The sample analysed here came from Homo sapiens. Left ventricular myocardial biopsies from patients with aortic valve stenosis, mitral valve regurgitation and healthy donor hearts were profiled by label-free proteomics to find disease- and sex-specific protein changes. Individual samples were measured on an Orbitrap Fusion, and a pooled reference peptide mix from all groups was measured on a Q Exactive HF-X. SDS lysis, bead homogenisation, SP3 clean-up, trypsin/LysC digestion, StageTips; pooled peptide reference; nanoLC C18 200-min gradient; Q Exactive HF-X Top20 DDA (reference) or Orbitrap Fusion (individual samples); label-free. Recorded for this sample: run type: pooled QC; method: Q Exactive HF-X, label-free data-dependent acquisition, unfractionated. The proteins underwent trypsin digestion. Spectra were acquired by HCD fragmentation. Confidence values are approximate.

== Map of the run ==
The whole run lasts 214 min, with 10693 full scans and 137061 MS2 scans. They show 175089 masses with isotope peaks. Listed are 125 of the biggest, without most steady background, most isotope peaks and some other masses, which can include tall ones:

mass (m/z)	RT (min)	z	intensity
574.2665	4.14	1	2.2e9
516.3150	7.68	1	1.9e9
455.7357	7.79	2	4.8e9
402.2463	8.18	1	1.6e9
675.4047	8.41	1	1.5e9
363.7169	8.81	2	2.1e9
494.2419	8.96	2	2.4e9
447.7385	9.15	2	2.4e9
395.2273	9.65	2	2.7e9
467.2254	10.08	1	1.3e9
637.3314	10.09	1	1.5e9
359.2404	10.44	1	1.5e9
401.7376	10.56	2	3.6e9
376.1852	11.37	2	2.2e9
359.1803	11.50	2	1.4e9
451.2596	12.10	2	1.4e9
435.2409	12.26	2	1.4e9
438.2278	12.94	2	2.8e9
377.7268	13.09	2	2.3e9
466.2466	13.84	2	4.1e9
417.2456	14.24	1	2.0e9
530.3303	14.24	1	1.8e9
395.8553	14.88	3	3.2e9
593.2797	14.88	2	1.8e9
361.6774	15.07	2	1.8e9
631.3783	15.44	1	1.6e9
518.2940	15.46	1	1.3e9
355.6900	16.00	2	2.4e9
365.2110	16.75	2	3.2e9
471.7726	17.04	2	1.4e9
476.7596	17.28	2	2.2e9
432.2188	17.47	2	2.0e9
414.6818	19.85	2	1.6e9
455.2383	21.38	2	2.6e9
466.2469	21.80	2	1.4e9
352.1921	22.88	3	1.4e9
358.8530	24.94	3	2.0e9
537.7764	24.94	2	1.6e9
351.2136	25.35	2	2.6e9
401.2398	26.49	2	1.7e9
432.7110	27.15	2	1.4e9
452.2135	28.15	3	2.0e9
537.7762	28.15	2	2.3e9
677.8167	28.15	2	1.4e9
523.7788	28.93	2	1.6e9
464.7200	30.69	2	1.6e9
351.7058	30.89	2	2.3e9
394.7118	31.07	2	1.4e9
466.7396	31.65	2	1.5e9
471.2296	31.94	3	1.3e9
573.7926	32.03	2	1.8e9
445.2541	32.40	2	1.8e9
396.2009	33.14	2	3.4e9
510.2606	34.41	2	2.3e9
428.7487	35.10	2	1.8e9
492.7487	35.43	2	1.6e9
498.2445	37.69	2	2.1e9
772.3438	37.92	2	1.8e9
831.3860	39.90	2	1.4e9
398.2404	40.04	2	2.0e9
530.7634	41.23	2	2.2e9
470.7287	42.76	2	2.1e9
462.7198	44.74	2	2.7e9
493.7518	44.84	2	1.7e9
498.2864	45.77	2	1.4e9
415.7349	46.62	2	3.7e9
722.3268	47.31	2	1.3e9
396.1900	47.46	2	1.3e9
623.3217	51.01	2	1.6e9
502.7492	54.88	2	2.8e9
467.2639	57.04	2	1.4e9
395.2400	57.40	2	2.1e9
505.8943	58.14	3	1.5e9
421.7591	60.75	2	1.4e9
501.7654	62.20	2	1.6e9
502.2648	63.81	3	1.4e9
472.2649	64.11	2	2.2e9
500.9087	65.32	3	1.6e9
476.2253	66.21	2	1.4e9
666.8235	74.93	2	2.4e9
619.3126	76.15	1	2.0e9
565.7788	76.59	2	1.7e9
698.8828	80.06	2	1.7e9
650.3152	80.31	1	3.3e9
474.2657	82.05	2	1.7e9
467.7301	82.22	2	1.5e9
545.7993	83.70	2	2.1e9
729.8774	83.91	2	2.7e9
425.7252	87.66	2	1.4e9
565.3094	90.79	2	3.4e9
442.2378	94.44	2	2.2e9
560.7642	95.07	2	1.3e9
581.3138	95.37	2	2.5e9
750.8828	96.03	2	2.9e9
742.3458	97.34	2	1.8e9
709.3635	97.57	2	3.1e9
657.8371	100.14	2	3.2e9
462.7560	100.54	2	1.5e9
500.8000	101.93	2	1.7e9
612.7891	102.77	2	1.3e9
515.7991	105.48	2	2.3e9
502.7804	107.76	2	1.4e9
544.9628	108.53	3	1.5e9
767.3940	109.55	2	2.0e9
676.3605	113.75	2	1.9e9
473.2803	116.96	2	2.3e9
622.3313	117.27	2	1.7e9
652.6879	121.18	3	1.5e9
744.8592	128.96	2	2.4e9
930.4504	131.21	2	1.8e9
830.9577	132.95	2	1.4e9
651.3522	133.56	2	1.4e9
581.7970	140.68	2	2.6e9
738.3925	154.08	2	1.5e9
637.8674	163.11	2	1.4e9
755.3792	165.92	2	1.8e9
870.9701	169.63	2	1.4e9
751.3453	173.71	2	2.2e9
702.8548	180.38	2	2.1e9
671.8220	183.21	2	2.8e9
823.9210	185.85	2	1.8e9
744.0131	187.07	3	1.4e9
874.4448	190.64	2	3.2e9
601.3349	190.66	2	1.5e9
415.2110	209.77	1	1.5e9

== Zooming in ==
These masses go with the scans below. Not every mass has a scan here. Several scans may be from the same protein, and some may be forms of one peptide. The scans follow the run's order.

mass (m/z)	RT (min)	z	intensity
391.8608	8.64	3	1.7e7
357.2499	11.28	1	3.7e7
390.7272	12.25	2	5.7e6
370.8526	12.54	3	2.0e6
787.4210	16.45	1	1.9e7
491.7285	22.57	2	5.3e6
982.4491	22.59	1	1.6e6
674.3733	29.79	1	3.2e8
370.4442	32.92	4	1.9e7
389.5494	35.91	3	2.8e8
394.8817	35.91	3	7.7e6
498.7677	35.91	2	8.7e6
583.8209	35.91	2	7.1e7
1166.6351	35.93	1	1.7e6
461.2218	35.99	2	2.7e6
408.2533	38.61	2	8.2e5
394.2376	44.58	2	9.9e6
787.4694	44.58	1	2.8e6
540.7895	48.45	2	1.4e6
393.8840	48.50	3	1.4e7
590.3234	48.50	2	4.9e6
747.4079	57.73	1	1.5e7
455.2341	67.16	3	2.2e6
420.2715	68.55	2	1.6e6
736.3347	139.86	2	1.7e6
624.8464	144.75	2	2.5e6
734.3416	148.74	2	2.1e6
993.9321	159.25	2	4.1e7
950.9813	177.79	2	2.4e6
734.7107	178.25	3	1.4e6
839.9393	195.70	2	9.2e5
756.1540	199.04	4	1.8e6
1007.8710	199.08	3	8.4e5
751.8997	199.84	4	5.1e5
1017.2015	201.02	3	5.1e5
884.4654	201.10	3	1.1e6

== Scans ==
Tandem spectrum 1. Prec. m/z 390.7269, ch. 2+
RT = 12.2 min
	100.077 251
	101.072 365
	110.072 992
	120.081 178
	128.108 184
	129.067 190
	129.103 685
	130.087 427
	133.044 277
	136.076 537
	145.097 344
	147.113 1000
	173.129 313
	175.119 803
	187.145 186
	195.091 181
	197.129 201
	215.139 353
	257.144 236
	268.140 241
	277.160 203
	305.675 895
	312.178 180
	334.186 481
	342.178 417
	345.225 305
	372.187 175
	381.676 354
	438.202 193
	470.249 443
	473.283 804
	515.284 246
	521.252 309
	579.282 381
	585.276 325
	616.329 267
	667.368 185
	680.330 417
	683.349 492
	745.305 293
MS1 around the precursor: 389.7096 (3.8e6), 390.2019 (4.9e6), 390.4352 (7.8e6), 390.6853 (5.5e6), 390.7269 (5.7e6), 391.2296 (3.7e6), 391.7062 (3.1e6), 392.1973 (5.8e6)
Fragment annotation: 175.119: y1 +R; 345.225: y3 +LG; 473.283: y4 +Q; 305.675: y5(2+) +H; 667.368: y6 +G; 334.186: y6(2+); 101.072: immonium Q; 110.072: immonium H
Match: LGHQLGR
ID confidence: secure, 99%

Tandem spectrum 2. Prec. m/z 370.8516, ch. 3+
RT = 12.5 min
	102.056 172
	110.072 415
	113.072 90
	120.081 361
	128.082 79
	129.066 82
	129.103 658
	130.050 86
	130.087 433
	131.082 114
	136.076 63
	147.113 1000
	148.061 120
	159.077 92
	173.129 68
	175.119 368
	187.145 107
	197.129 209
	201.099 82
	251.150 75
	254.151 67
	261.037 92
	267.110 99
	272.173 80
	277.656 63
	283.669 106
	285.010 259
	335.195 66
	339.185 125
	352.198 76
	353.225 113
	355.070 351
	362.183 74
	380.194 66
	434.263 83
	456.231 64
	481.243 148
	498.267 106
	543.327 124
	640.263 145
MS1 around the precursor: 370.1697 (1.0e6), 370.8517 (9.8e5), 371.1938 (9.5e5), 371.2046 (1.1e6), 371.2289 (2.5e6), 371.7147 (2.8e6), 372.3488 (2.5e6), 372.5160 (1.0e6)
Fragment annotation: 147.113: y1 +K; 159.077: b2 +GT; 129.103: y1-H2O; 130.087: y1-NH3; 131.082: a2; 102.056: immonium E; 120.081: immonium F
Match: GTFDNAETKK
ID confidence: uncertain, 60%

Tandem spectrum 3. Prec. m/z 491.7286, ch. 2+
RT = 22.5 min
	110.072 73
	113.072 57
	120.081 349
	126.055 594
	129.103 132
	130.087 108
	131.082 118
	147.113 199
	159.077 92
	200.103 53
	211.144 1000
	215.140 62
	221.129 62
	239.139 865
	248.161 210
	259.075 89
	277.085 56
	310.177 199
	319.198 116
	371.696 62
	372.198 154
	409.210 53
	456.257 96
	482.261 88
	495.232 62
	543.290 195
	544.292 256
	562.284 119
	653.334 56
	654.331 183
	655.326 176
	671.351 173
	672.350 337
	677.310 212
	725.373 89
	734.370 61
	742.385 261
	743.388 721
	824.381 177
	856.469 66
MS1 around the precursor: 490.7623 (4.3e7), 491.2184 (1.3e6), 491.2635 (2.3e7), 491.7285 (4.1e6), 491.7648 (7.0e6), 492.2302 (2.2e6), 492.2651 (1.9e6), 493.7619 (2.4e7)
Fragment annotation: 147.113: y1 +K; 248.161: y2 +T; 562.284: y5 +NAE; 677.310: y6 +D; 824.381: y7 +F; 159.077: b2 +GT; 129.103: y1-H2O; 130.087: y1-NH3; 131.082: a2; 120.081: immonium F
Match: GTFDNAETK
ID confidence: secure, 99%

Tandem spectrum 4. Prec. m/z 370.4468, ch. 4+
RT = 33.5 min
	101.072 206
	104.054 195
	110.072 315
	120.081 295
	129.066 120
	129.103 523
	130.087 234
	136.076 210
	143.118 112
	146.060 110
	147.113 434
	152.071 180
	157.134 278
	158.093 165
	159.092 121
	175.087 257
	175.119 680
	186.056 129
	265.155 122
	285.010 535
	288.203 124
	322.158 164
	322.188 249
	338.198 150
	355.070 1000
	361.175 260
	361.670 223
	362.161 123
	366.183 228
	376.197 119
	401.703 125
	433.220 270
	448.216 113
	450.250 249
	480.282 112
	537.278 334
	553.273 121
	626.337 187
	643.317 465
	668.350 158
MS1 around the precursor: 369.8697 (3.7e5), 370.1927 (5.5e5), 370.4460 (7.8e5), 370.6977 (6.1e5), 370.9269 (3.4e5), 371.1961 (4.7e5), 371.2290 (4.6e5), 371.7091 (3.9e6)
Fragment annotation: 175.119: y1 +R; 322.188: y2 +F; 450.250: y3 +Q; 362.161: b3 +SHH; 366.183: b6(2+) +LQQ; 401.703: b7(2+) +A; 158.093: y1-NH3; 433.220: y3-NH3; 101.072: immonium Q; 110.072: immonium H; 120.081: immonium F
Match: SHHLQQANIQFR
ID confidence: secure, 99%

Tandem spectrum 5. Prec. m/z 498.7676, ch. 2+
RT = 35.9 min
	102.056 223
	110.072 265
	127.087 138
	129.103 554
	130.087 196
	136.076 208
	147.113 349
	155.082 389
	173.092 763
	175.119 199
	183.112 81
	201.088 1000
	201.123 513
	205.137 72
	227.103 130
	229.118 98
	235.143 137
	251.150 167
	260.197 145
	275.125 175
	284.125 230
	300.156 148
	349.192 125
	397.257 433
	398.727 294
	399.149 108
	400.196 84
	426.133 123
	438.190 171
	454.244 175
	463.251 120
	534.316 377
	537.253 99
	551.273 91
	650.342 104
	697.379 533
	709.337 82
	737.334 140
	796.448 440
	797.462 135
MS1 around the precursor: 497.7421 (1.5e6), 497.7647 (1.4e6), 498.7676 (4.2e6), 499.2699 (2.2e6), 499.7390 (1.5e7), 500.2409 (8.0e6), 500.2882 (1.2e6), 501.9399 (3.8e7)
Fragment annotation: 147.113: y1 +K; 260.197: y2 +L; 397.257: y3 +H; 534.316: y4 +H; 697.379: y5 +Y; 349.192: y5(2+); 796.448: y6 +V; 398.727: y6(2+); 463.251: y7(2+) +E; 201.088: b2 +AE; 300.156: b3 +V; 737.334: b6 +YHH; 129.103: y1-H2O; 130.087: y1-NH3; 454.244: y7-H2O(2+); 173.092: a2; 201.123: internal EV-CO; 229.118: internal EV; 251.150: internal HL; 275.125: internal HH; 400.196: internal VYH; 438.190: internal YHH; 551.273: internal YHHL; 102.056: immonium E; 110.072: immonium H; 136.076: immonium Y
Match: AEVYHHLK
ID confidence: secure, 99%

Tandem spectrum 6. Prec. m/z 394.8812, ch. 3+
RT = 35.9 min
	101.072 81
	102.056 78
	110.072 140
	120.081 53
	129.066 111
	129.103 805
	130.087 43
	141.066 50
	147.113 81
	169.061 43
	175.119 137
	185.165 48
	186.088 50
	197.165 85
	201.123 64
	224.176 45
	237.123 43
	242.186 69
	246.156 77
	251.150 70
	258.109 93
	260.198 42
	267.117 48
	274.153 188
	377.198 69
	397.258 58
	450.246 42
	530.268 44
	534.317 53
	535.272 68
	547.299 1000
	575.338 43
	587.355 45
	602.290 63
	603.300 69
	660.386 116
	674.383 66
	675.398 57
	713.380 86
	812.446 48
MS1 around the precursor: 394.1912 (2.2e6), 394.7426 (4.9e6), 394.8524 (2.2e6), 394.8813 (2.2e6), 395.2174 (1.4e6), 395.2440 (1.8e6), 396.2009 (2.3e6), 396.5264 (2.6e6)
Fragment annotation: none
Match: no reliable match

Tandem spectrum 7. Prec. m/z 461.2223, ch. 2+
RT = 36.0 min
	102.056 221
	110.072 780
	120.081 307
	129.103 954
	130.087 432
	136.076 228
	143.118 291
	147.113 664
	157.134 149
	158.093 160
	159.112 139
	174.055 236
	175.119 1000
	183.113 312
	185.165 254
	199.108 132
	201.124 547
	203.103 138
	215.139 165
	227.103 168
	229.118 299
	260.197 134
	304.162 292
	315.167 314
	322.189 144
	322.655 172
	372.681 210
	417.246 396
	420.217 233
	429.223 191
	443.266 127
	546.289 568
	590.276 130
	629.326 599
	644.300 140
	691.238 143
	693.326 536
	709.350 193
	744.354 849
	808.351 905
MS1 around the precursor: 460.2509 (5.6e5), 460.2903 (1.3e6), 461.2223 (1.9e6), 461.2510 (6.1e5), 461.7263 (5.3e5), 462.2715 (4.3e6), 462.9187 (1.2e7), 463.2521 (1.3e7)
Fragment annotation: 175.119: y1 +R; 304.162: y2 +E; 417.246: y3 +I; 546.289: y4 +E; 693.326: y5 +M(ox); 808.351: y6 +D; 229.118: b2 +LD; 158.093: y1-NH3; 629.326: y5-CH4SO; 744.354: y6-CH4SO; 201.124: a2; 429.223: precursor-CH4SO(2+); 102.056: immonium E
Match: LDM(ox)EIER
ID confidence: secure, 99%

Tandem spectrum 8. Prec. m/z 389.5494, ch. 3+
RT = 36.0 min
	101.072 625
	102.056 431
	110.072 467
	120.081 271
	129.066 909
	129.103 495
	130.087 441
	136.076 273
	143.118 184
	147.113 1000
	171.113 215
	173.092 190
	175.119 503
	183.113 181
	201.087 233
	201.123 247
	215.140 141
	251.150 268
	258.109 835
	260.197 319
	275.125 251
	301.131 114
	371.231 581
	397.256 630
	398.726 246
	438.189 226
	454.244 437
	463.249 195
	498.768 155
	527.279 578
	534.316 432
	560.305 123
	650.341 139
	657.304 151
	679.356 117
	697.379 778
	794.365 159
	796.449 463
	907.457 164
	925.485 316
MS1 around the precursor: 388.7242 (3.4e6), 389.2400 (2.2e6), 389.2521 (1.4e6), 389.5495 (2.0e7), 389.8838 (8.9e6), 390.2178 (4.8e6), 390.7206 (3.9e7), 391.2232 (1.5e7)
Relative to scan 5, this peptide measures about 170.11 Da heavier. The two peak together, so the shorter may have broken off the longer in the ion source. The peaks in common include that scan's y1, y2, y3, y4, y5, y6, y6(2+) and y7(2+).
Fragment annotation: 147.113: y1 +K; 260.197: y2 +L; 397.256: y3 +H; 534.316: y4 +H; 697.379: y5 +Y; 796.449: y6 +V; 398.726: y6(2+); 925.485: y7 +E; 463.249: y7(2+); 498.768: y8(2+) +A; 527.279: y9(2+) +G; 171.113: b2 +IG; 129.103: y1-H2O; 130.087: y1-NH3; 454.244: y7-H2O(2+); 143.118: a2; 101.072: internal GA-CO; 129.066: internal GA; 173.092: internal AE-CO; 201.087: internal AE; 251.150: internal HL; 258.109: internal GAE; 275.125: internal HH; 301.131: internal YH; 438.189: internal YHH; 102.056: immonium E; 110.072: immonium H; 136.076: immonium Y
Match: IGAEVYHHLK
ID confidence: secure, 99%

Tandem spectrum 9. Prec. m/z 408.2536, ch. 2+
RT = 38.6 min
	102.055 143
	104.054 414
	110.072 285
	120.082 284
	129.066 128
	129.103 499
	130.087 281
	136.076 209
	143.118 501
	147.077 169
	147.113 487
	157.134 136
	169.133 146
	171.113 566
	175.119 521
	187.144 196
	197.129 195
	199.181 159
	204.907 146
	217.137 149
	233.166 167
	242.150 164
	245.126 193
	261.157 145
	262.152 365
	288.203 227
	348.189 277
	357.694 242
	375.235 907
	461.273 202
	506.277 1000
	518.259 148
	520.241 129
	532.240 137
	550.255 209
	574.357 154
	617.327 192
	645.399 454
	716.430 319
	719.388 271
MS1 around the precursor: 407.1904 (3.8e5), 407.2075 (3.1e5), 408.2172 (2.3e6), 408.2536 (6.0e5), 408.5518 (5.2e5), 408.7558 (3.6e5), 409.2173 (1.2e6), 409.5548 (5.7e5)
Fragment annotation: 147.113: y1 +K; 261.157: y3 +GG; 348.189: y4 +S; 461.273: y5 +I; 574.357: y6 +L; 645.399: y7 +A; 716.430: y8 +A; 171.113: b2 +VA; 242.150: b3 +A; 129.103: y1-H2O; 130.087: y1-NH3; 143.118: a2
Match: VAALISGGK
ID confidence: secure, 99%

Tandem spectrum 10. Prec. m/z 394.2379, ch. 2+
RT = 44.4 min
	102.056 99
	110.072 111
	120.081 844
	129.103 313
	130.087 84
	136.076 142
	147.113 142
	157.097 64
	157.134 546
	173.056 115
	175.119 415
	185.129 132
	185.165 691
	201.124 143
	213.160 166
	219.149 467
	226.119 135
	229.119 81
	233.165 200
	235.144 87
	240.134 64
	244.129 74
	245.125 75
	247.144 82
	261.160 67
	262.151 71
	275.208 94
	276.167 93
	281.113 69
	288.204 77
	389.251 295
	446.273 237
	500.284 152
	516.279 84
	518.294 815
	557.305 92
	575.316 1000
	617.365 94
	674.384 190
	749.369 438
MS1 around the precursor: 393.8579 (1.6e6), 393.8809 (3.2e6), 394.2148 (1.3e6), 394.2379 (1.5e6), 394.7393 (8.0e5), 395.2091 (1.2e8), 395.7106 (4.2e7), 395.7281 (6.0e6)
Fragment annotation: 175.119: y1 +R; 262.151: y2 +S; 446.273: y4 +AI; 575.316: y5 +E; 674.384: y6 +V; 213.160: b2 +LV; 245.125: y2-NH3; 557.305: y5-H2O; 185.165: a2; 102.056: immonium E
Match: LVEAISR
ID confidence: probable, 85%

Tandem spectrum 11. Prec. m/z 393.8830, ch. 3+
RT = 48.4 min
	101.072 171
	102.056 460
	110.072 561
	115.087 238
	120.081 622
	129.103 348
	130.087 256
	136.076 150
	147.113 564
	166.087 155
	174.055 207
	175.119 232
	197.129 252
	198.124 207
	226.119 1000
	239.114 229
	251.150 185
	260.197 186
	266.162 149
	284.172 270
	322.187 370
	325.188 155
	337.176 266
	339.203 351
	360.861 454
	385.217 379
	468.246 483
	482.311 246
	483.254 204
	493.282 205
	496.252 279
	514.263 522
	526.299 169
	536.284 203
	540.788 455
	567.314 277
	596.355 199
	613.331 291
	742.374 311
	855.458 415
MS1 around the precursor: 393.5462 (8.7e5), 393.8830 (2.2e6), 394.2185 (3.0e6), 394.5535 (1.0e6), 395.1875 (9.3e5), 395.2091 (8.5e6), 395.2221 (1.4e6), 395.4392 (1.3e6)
Fragment annotation: 147.113: y1 +K; 284.172: y2 +H; 385.217: y3 +T; 514.263: y4 +E; 613.331: y5 +V; 742.374: y6 +E; 855.458: y7 +I; 540.788: y9(2+) +PQ; 360.861: y9(3+); 197.129: b2 +VP; 325.188: b3 +Q; 567.314: b5 +IE; 129.103: y1-H2O; 130.087: y1-NH3; 266.162: y2-H2O; 496.252: y4-H2O; 483.254: y8-H2O(2+); 198.124: internal PQ-CO; 226.119: internal PQ; 239.114: internal TH; 339.203: internal PQI; 468.246: internal PQIE; 101.072: immonium Q; 102.056: immonium E; 110.072: immonium H
Match: VPQIEVETHK
ID confidence: secure, 99%

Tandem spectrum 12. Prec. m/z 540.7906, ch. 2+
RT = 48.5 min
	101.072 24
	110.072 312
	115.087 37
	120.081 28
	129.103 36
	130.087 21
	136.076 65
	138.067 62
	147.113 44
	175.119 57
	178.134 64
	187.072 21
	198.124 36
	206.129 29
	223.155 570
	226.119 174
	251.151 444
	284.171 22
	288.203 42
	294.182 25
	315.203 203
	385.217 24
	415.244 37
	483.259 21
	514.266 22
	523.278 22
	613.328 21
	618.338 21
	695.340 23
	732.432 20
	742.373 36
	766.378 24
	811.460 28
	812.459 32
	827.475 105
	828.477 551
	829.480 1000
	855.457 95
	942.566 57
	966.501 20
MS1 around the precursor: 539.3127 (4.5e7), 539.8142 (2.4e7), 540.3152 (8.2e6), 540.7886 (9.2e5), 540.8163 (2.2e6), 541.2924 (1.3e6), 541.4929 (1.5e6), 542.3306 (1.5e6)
Against scan 11, this peptide measures about 99.06 Da lighter. Shared peaks include scan 11's y1, y2, y3, y4, y5, y6 and y7.
Fragment annotation: 147.113: y1 +K; 284.171: y2 +H; 385.217: y3 +T; 514.266: y4 +E; 613.328: y5 +V; 742.373: y6 +E; 855.457: y7 +I; 226.119: b2 +PQ; 129.103: y1-H2O; 130.087: y1-NH3; 966.501: y8-NH3; 483.259: y8-H2O(2+); 198.124: a2; 101.072: immonium Q; 110.072: immonium H
Match: PQIEVETHK
ID confidence: secure, 98%

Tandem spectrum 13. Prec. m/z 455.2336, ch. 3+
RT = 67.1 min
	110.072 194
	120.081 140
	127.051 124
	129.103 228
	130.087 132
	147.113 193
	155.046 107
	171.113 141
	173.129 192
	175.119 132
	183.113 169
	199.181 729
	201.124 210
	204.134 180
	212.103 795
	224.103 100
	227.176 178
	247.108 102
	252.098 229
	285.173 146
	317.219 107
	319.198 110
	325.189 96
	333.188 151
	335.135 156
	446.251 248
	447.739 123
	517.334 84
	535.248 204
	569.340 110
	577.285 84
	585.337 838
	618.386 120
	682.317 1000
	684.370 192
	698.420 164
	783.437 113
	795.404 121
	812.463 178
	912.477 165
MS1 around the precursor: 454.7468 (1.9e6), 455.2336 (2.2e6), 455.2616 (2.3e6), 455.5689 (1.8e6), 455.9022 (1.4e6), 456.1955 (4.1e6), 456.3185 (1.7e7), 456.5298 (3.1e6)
Fragment annotation: 147.113: y1 +K; 319.198: y3 +TA; 569.340: y5 +LH; 285.173: y5(2+); 684.370: y6 +D; 783.437: y7 +V; 912.477: y8 +E; 155.046: b2 +GN(-nh3); 252.098: b3 +P; 129.103: y1-H2O; 130.087: y1-NH3; 201.124: y2-NH3; 447.739: y8-H2O(2+); 335.135: b4-H2O; 127.051: a2; 224.103: a3; 110.072: immonium H
Match: GN(-nh3)PTVEVDLHTAK
ID confidence: favoured, 70%

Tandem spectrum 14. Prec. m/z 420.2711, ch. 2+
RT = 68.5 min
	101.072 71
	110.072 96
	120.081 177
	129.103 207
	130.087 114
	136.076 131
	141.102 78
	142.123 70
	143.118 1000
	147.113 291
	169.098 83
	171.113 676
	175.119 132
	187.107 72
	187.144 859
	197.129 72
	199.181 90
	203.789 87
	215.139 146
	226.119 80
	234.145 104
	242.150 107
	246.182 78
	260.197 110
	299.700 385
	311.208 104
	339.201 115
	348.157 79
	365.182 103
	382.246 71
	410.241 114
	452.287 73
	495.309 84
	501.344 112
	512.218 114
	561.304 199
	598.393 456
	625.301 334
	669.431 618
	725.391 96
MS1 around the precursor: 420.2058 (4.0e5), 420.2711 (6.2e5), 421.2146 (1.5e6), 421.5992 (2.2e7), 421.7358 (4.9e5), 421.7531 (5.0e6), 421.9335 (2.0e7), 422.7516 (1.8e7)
Fragment annotation: 147.113: y1 +K; 260.197: y2 +L; 501.344: y5 +AGI; 598.393: y6 +P; 299.700: y6(2+); 669.431: y7 +A; 171.113: b2 +AV; 242.150: b3 +A; 339.201: b4 +P; 410.241: b5 +A; 129.103: y1-H2O; 130.087: y1-NH3; 143.118: a2; 311.208: a4; 382.246: a5; 141.102: internal AP-CO; 169.098: internal AP; 226.119: internal PAG; 452.287: internal PAGIL
Match: AVAPAGILK
ID confidence: secure, 99%

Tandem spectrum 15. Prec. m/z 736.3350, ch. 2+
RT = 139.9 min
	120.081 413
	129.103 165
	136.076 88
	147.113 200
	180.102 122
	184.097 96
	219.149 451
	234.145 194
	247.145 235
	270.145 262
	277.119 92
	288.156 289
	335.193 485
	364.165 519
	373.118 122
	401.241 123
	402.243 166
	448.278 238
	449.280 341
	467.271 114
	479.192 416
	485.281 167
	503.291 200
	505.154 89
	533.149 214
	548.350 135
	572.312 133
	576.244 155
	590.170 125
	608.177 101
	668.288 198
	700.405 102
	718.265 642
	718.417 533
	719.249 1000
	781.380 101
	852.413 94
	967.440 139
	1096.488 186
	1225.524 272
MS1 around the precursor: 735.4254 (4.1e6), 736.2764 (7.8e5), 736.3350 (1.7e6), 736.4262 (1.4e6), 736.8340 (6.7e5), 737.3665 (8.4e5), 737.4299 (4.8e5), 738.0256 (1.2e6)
Fragment annotation: 147.113: y1 +K; 668.288: y5; 781.380: y6 +L; 852.413: y7 +A; 967.440: y8 +D; 1096.488: y9 +E; 1225.524: y10 +E; 247.145: b2 +VF; 129.103: y1-H2O; 219.149: a2; 120.081: immonium F
Match: VFEEDALSW(kyn)EDK
ID confidence: probable, 85%

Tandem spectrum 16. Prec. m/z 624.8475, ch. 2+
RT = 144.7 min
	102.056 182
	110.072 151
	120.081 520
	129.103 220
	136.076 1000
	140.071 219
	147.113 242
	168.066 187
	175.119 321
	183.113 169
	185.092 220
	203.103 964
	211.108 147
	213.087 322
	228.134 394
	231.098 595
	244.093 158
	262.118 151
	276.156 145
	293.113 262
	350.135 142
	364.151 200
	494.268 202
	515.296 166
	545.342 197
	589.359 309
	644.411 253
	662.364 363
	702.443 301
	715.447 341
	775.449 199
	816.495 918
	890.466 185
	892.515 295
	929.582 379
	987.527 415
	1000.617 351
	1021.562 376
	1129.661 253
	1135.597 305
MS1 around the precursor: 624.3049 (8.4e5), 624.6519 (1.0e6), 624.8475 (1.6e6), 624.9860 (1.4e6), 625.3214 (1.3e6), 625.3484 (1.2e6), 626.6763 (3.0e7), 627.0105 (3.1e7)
Fragment annotation: 147.113: y1 +K; 276.156: y2 +E; 589.359: y5 +TLV; 702.443: y6 +L; 892.515: y7 +W(kyn); 1021.562: y8 +E; 1135.597: y9 +N; 228.134: b2 +IN; 129.103: y1-H2O; 211.108: b2-NH3; 102.056: immonium E
Match: INEW(kyn)LTLVEK
ID confidence: probable, 90%

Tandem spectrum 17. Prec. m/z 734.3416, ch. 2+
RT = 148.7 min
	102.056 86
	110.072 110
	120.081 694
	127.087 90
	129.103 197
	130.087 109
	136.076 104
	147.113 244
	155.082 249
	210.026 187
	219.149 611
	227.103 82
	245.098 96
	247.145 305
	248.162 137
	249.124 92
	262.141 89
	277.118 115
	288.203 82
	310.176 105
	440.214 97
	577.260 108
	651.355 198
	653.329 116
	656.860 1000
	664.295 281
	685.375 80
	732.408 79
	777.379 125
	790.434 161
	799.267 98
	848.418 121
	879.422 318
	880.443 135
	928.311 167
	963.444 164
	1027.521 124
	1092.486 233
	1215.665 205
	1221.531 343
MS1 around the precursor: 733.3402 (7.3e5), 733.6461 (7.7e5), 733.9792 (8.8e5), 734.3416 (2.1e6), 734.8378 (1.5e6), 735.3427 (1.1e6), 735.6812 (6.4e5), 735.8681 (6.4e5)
Against scan 15, the neutral mass is about 3.99 Da lighter. The peaks in common include scan 15's b2 and y1. Shifted by that mass: scan 15's y5 to 664.295, y6 to 777.379, y7 to 848.418, y8 to 963.444, y9 to 1092.486.
Fragment annotation: 147.113: y1 +K; 262.141: y2 +D; 577.260: y4 +WE; 664.295: y5 +S; 777.379: y6 +L; 848.418: y7 +A; 963.444: y8 +D; 1092.486: y9 +E; 1221.531: y10 +E; 247.145: b2 +VF; 129.103: y1-H2O; 130.087: y1-NH3; 219.149: a2; 249.124: internal FE-CO; 277.118: internal FE; 102.056: immonium E; 120.081: immonium F
Match: VFEEDALSWEDK
ID confidence: probable, 90%

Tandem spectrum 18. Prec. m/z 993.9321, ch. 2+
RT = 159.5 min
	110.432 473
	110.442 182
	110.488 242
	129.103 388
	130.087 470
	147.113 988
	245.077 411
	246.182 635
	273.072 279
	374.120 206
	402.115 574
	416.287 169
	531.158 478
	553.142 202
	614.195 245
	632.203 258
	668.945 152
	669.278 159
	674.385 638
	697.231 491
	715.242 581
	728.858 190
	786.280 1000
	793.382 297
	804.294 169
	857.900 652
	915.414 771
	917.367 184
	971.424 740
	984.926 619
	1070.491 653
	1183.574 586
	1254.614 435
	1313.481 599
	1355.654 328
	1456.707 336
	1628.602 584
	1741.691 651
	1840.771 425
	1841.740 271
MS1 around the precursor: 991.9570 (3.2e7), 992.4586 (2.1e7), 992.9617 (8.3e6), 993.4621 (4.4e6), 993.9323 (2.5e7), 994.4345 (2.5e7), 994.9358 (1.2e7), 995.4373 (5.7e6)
Fragment annotation: none
Match: no peptide assigned

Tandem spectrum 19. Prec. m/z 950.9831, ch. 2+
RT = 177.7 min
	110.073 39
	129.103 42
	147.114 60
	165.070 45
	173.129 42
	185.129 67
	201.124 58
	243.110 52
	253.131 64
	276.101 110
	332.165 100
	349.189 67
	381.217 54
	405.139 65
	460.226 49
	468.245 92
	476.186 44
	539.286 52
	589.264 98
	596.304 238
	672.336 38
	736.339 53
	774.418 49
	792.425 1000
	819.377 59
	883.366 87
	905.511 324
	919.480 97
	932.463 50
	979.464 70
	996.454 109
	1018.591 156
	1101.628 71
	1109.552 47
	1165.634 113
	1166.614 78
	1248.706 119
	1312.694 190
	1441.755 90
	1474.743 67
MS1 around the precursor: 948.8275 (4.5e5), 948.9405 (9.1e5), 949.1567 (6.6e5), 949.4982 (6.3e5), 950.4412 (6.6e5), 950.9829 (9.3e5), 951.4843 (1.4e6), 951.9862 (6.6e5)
Fragment annotation: 147.114: y1 +K; 381.217: y3 +SF; 468.245: y4 +S; 539.286: y5 +A; 596.304: y6 +G; 792.425: y8 +PV; 905.511: y9 +L; 1018.591: y10 +I; 1165.634: y11 +M(ox); 1312.694: y12 +F; 1441.755: y13 +E; 185.129: b2 +LA; 332.165: b3 +M(ox); 460.226: b4 +Q; 589.264: b5 +E; 736.339: b6 +F; 883.366: b7 +M(ox); 996.454: b8 +I; 1109.552: b9 +L; 129.103: y1-H2O; 774.418: y8-H2O; 1101.628: y11-CH4SO; 1248.706: y12-CH4SO; 672.336: b6-CH4SO; 819.377: b7-CH4SO; 932.463: b8-CH4SO; 276.101: internal M(ox)Q; 476.186: internal AM(ox)QE
Match: LAM(ox)QEFM(ox)ILPVGASSFK
ID confidence: secure, 99%

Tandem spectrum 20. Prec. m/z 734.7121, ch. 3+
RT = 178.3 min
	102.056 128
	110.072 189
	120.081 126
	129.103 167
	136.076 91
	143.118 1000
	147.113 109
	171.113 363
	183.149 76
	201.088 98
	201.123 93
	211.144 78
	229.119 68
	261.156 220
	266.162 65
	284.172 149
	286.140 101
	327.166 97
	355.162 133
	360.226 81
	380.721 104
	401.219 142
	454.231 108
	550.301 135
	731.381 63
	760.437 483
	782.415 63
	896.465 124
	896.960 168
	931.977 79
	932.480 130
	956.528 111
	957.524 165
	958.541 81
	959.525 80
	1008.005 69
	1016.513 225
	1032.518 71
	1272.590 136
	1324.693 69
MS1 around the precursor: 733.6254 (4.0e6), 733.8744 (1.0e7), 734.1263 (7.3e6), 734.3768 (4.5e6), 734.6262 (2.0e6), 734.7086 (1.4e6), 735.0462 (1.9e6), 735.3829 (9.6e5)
Fragment annotation: 147.113: y1 +K; 261.156: y2 +N; 360.226: y3 +V; 550.301: y4 +W(kyn); 760.437: y6 +PI; 380.721: y6(2+); 1324.693: y11; 731.381: y12(2+) +H; 1016.513: y17(2+); 171.113: b2 +AV; 286.140: b3 +D; 129.103: y1-H2O; 1008.005: y17-NH3(2+); 143.118: a2; 183.149: internal LP-CO; 201.123: internal DL-CO; 211.144: internal LP; 229.119: internal DL; 401.219: internal PIW(kyn); 110.072: immonium H; 136.076: immonium Y
Match: AVDDLNLHSYSNLPIW(kyn)VNK
ID confidence: probable, 90%

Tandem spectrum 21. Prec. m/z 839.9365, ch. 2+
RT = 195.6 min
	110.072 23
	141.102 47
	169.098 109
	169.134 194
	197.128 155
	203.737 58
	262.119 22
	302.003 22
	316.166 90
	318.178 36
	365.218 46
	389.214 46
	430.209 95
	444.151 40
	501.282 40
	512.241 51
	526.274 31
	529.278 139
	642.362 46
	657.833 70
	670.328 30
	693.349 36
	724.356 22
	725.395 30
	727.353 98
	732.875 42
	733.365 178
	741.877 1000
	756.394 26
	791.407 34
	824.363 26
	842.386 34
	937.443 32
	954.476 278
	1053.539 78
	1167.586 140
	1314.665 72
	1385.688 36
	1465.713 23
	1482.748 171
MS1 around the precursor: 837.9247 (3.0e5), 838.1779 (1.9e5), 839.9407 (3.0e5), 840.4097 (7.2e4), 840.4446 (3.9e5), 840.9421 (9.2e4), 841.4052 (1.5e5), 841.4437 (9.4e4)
Fragment annotation: 318.178: y3 +GNK; 389.214: y4 +A; 526.274: y5 +H; 670.328: y7 +GS; 727.353: y8 +G; 954.476: y10 +IN; 1053.539: y11 +V; 1167.586: y12 +N; 1314.665: y13 +F; 657.833: y13(2+); 1385.688: y14 +A; 693.349: y14(2+); 1482.748: y15 +P; 741.877: y15(2+); 791.407: y16(2+) +V; 197.128: b2 +PV; 365.218: b4 +PA; 725.395: b7 +FNV; 824.363: y9-NH3; 937.443: y10-NH3; 1465.713: y15-NH3; 732.875: y15-H2O(2+); 733.365: y15-NH3(2+); 169.134: a2; 141.102: internal PA-CO; 169.098: internal PA; 262.119: internal FN; 316.166: internal PAF; 430.209: internal PAFN; 529.278: internal PAFNV; 642.362: internal PAFNVI; 110.072: immonium H
Match: PVPAFNVINGGSHAGNK
ID confidence: secure, 99%

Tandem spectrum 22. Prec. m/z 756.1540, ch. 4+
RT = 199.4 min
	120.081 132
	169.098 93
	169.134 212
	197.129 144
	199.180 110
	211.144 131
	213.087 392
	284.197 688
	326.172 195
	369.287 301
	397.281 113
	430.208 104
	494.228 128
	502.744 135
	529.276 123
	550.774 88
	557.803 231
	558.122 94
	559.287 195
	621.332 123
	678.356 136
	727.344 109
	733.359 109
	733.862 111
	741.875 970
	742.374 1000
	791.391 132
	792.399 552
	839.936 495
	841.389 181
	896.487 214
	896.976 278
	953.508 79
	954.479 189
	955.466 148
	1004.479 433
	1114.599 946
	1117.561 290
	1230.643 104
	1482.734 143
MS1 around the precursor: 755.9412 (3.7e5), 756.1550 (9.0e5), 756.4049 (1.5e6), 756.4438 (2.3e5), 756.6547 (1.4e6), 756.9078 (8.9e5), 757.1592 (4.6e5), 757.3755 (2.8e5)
Compared with scan 21, the neutral mass is about 1342.73 Da heavier. Recurring here: scan 21's y8, y10, y15 and y15(2+).
Fragment annotation: 727.344: y8; 841.389: y9 +N; 954.479: y10 +I; 1482.734: y15; 741.875: y15(2+); 839.936: y17(2+) +PV; 896.487: y18(2+) +L; 621.332: b6; 678.356: b7 +G; 792.399: b8 +N; 1004.479: b10 +PD; 502.744: b10(2+); 1117.561: b11 +L; 559.287: b11(2+); 1230.643: b12 +I; 733.359: y15-NH3(2+); 494.228: b10-NH3(2+); 550.774: b11-NH3(2+); 169.098: internal PA; 169.134: internal PV-CO; 197.129: internal PV; 211.144: internal LP; 213.087: internal PD; 326.172: internal PDL; 430.208: internal PAFN; 529.276: internal PAFNV; 120.081: immonium F; 733.862: y15-NH3(2+)+i; 742.374: y15(2+)+i
Match: HIADLAGNPDLILPVPAFNVINGGSHAGNK
ID confidence: probable, 90%

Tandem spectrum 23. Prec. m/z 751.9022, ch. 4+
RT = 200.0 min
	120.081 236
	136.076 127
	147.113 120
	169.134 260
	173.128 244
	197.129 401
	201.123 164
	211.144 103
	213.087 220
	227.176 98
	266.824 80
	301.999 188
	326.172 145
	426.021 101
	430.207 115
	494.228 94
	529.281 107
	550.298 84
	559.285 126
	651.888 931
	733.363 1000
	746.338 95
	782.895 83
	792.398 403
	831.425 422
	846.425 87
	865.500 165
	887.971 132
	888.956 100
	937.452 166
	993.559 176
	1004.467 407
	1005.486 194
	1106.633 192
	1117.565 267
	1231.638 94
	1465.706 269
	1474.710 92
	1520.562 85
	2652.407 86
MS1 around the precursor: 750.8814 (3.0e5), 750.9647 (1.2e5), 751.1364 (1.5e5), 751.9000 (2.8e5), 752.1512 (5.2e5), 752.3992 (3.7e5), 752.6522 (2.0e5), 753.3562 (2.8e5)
Fragment annotation: 147.113: y1 +K; 937.452: y10; 1465.706: y15; 733.363: y15(2+); 782.895: y16(2+) +V; 831.425: y17(2+) +P; 887.971: y18(2+) +L; 550.298: b5; 792.398: b8 +AGN; 1004.467: b10 +PD; 1117.565: b11 +L; 559.285: b11(2+); 494.228: b10-NH3(2+); 1231.638: b25-NH3(2+); 169.134: internal PV-CO; 197.129: internal PV; 211.144: internal LP; 213.087: internal PD; 227.176: internal LI; 326.172: internal PDL; 430.207: internal PAFN; 529.281: internal PAFNV; 120.081: immonium F
Match: HIADLAGNPDLILPVPAFNVIN(-nh3)GGSHAGNK
ID confidence: outside chance, 15%
Lower-ranked matches: HIADLAGNPDLILPVPAFNVINGGSHAGN(-nh3)K, outside chance, 15%
The fragments leave the site open.

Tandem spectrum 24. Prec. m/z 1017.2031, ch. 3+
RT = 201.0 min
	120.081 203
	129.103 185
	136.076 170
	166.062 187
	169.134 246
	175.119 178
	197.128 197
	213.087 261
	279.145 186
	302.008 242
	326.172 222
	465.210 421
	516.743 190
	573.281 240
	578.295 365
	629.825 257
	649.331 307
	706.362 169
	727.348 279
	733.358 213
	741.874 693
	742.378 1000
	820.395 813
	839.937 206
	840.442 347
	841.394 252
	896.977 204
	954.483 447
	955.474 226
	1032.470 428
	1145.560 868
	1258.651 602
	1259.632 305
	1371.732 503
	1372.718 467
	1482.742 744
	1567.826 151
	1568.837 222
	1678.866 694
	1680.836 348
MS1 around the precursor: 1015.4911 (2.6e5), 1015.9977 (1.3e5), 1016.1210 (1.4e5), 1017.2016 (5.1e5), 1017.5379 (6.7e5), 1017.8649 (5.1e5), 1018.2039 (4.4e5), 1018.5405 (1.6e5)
Compared with scan 22, this peptide measures about 28.00 Da heavier. The peaks in common include scan 22's y8, y9, y10, y15, y15(2+) and y17(2+). Moved by the same mass, divided by the ion's charge: that scan's b6 to 649.331, b7 to 706.362, b8 to 820.395, b10 to 1032.470, b10(2+) to 516.743.
Fragment annotation: 727.348: y8; 841.394: y9 +N; 954.483: y10 +I; 1482.742: y15; 741.874: y15(2+); 1678.866: y17 +PV; 839.937: y17(2+); 166.062: b1 +(fo)-H; 279.145: b2 +I; 465.210: b4 +AD; 578.295: b5 +L; 649.331: b6 +A; 706.362: b7 +G; 820.395: b8 +N; 1032.470: b10 +PD; 516.743: b10(2+); 1145.560: b11 +L; 573.281: b11(2+); 1258.651: b12 +I; 629.825: b12(2+); 1371.732: b13 +L; 1567.826: b15 +PV; 129.103: y1-H2O; 733.358: y15-NH3(2+); 169.134: internal PV-CO; 197.128: internal PV; 213.087: internal PD; 326.172: internal PDL; 120.081: immonium F; 742.378: y15(2+)+i; 840.442: y17(2+)+i; 1568.837: b15+i
Match: (fo)-HIADLAGNPDLILPVPAFNVINGGSHAGNK
ID confidence: favoured, 70%

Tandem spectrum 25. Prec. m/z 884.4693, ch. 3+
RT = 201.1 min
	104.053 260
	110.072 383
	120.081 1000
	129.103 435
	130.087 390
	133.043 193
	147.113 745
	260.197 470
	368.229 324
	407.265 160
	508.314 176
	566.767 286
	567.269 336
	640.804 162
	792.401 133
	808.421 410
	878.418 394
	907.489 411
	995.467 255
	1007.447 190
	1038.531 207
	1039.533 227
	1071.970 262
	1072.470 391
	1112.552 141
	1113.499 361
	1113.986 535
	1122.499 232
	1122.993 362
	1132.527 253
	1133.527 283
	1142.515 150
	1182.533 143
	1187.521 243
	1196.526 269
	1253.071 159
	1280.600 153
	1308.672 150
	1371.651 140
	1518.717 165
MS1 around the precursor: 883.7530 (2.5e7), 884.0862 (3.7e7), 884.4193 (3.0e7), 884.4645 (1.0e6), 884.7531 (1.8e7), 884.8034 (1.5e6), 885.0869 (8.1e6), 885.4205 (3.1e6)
Fragment annotation: 1112.552: y11; 1308.672: y13 +PV; 792.401: b8; 110.072: immonium H; 120.081: immonium F
Match: HIADLAGNPDLILPVPAFNVINGGSH
ID confidence: outside chance, 35%

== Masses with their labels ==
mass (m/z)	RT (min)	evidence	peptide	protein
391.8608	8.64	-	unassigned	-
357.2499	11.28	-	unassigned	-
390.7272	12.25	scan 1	LGHQLGR	DYNC1H1
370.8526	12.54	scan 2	GTFDNAETKK (uncertain)	DYNC1H1, if the peptide is right
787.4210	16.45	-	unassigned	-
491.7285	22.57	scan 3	GTFDNAETK	DYNC1H1
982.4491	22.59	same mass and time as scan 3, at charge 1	GTFDNAETK	DYNC1H1
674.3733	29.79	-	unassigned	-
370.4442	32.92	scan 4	SHHLQQANIQFR	DYNC1H1
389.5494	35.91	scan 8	IGAEVYHHLK	ENO3
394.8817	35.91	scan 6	unassigned	-
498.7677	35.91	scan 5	AEVYHHLK	ENO3
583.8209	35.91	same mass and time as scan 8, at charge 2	IGAEVYHHLK	ENO3
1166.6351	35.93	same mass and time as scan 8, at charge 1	IGAEVYHHLK	ENO3
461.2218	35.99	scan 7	LDM(ox)EIER	DYNC1H1
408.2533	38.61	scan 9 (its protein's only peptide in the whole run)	VAALISGGK	DPH6 (rests on one peptide)
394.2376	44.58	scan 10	LVEAISR	DYNC1H1
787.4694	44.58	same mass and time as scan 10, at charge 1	LVEAISR	DYNC1H1
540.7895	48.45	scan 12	PQIEVETHK	DYNC1H1
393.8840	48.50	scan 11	VPQIEVETHK	DYNC1H1
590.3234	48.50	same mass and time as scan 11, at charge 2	VPQIEVETHK	DYNC1H1
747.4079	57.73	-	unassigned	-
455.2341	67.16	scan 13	GN(-nh3)PTVEVDLHTAK (uncertain)	ENO3, if the peptide is right
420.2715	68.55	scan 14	AVAPAGILK	KANK3
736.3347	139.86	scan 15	VFEEDALSW(kyn)EDK	DYNC1H1
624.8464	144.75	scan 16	INEW(kyn)LTLVEK	DYNC1H1
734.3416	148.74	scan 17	VFEEDALSWEDK	DYNC1H1
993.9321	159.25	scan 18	unassigned	-
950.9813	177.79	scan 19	LAM(ox)QEFM(ox)ILPVGASSFK	ENO3
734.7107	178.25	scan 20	AVDDLNLHSYSNLPIW(kyn)VNK	DYNC1H1
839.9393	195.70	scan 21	PVPAFNVINGGSHAGNK	ENO3 (or a close relative)
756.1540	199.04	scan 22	HIADLAGNPDLILPVPAFNVINGGSHAGNK	ENO3
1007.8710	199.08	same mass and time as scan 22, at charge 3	HIADLAGNPDLILPVPAFNVINGGSHAGNK	ENO3
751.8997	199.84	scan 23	HIADLAGNPDLILPVPAFNVIN(-nh3)GGSHAGNK (only a guess)	ENO3, if the peptide is right
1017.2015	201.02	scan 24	(fo)-HIADLAGNPDLILPVPAFNVINGGSHAGNK (uncertain)	ENO3, if the peptide is right
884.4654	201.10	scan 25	HIADLAGNPDLILPVPAFNVINGGSH (only a guess)	ENO3, if the peptide is right

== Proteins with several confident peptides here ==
- Scans 1, 3, 4, 7, 10, 11, 12, 15, 16, 17 and 20: 10 peptides of Cytoplasmic dynein 1 heavy chain 1 (DYNC1H1, Q14204). These scans cover residues 380-386, 884-909, 1091-1099, 1515-1526, 1698-1707, 1919-1925, 2552-2561 and 3533-3544 of its 4646 residues. Scan 2 may belong here too.
- Scans 5, 8, 19, 21 and 22: 5 peptides of Beta-enolase (ENO3, P13929). These scans cover residues 133-179 and 184-193 of its 434 residues. 1 of the peptides could also come from a close relative. Scans 13, 23, 24 and 25 may belong here too.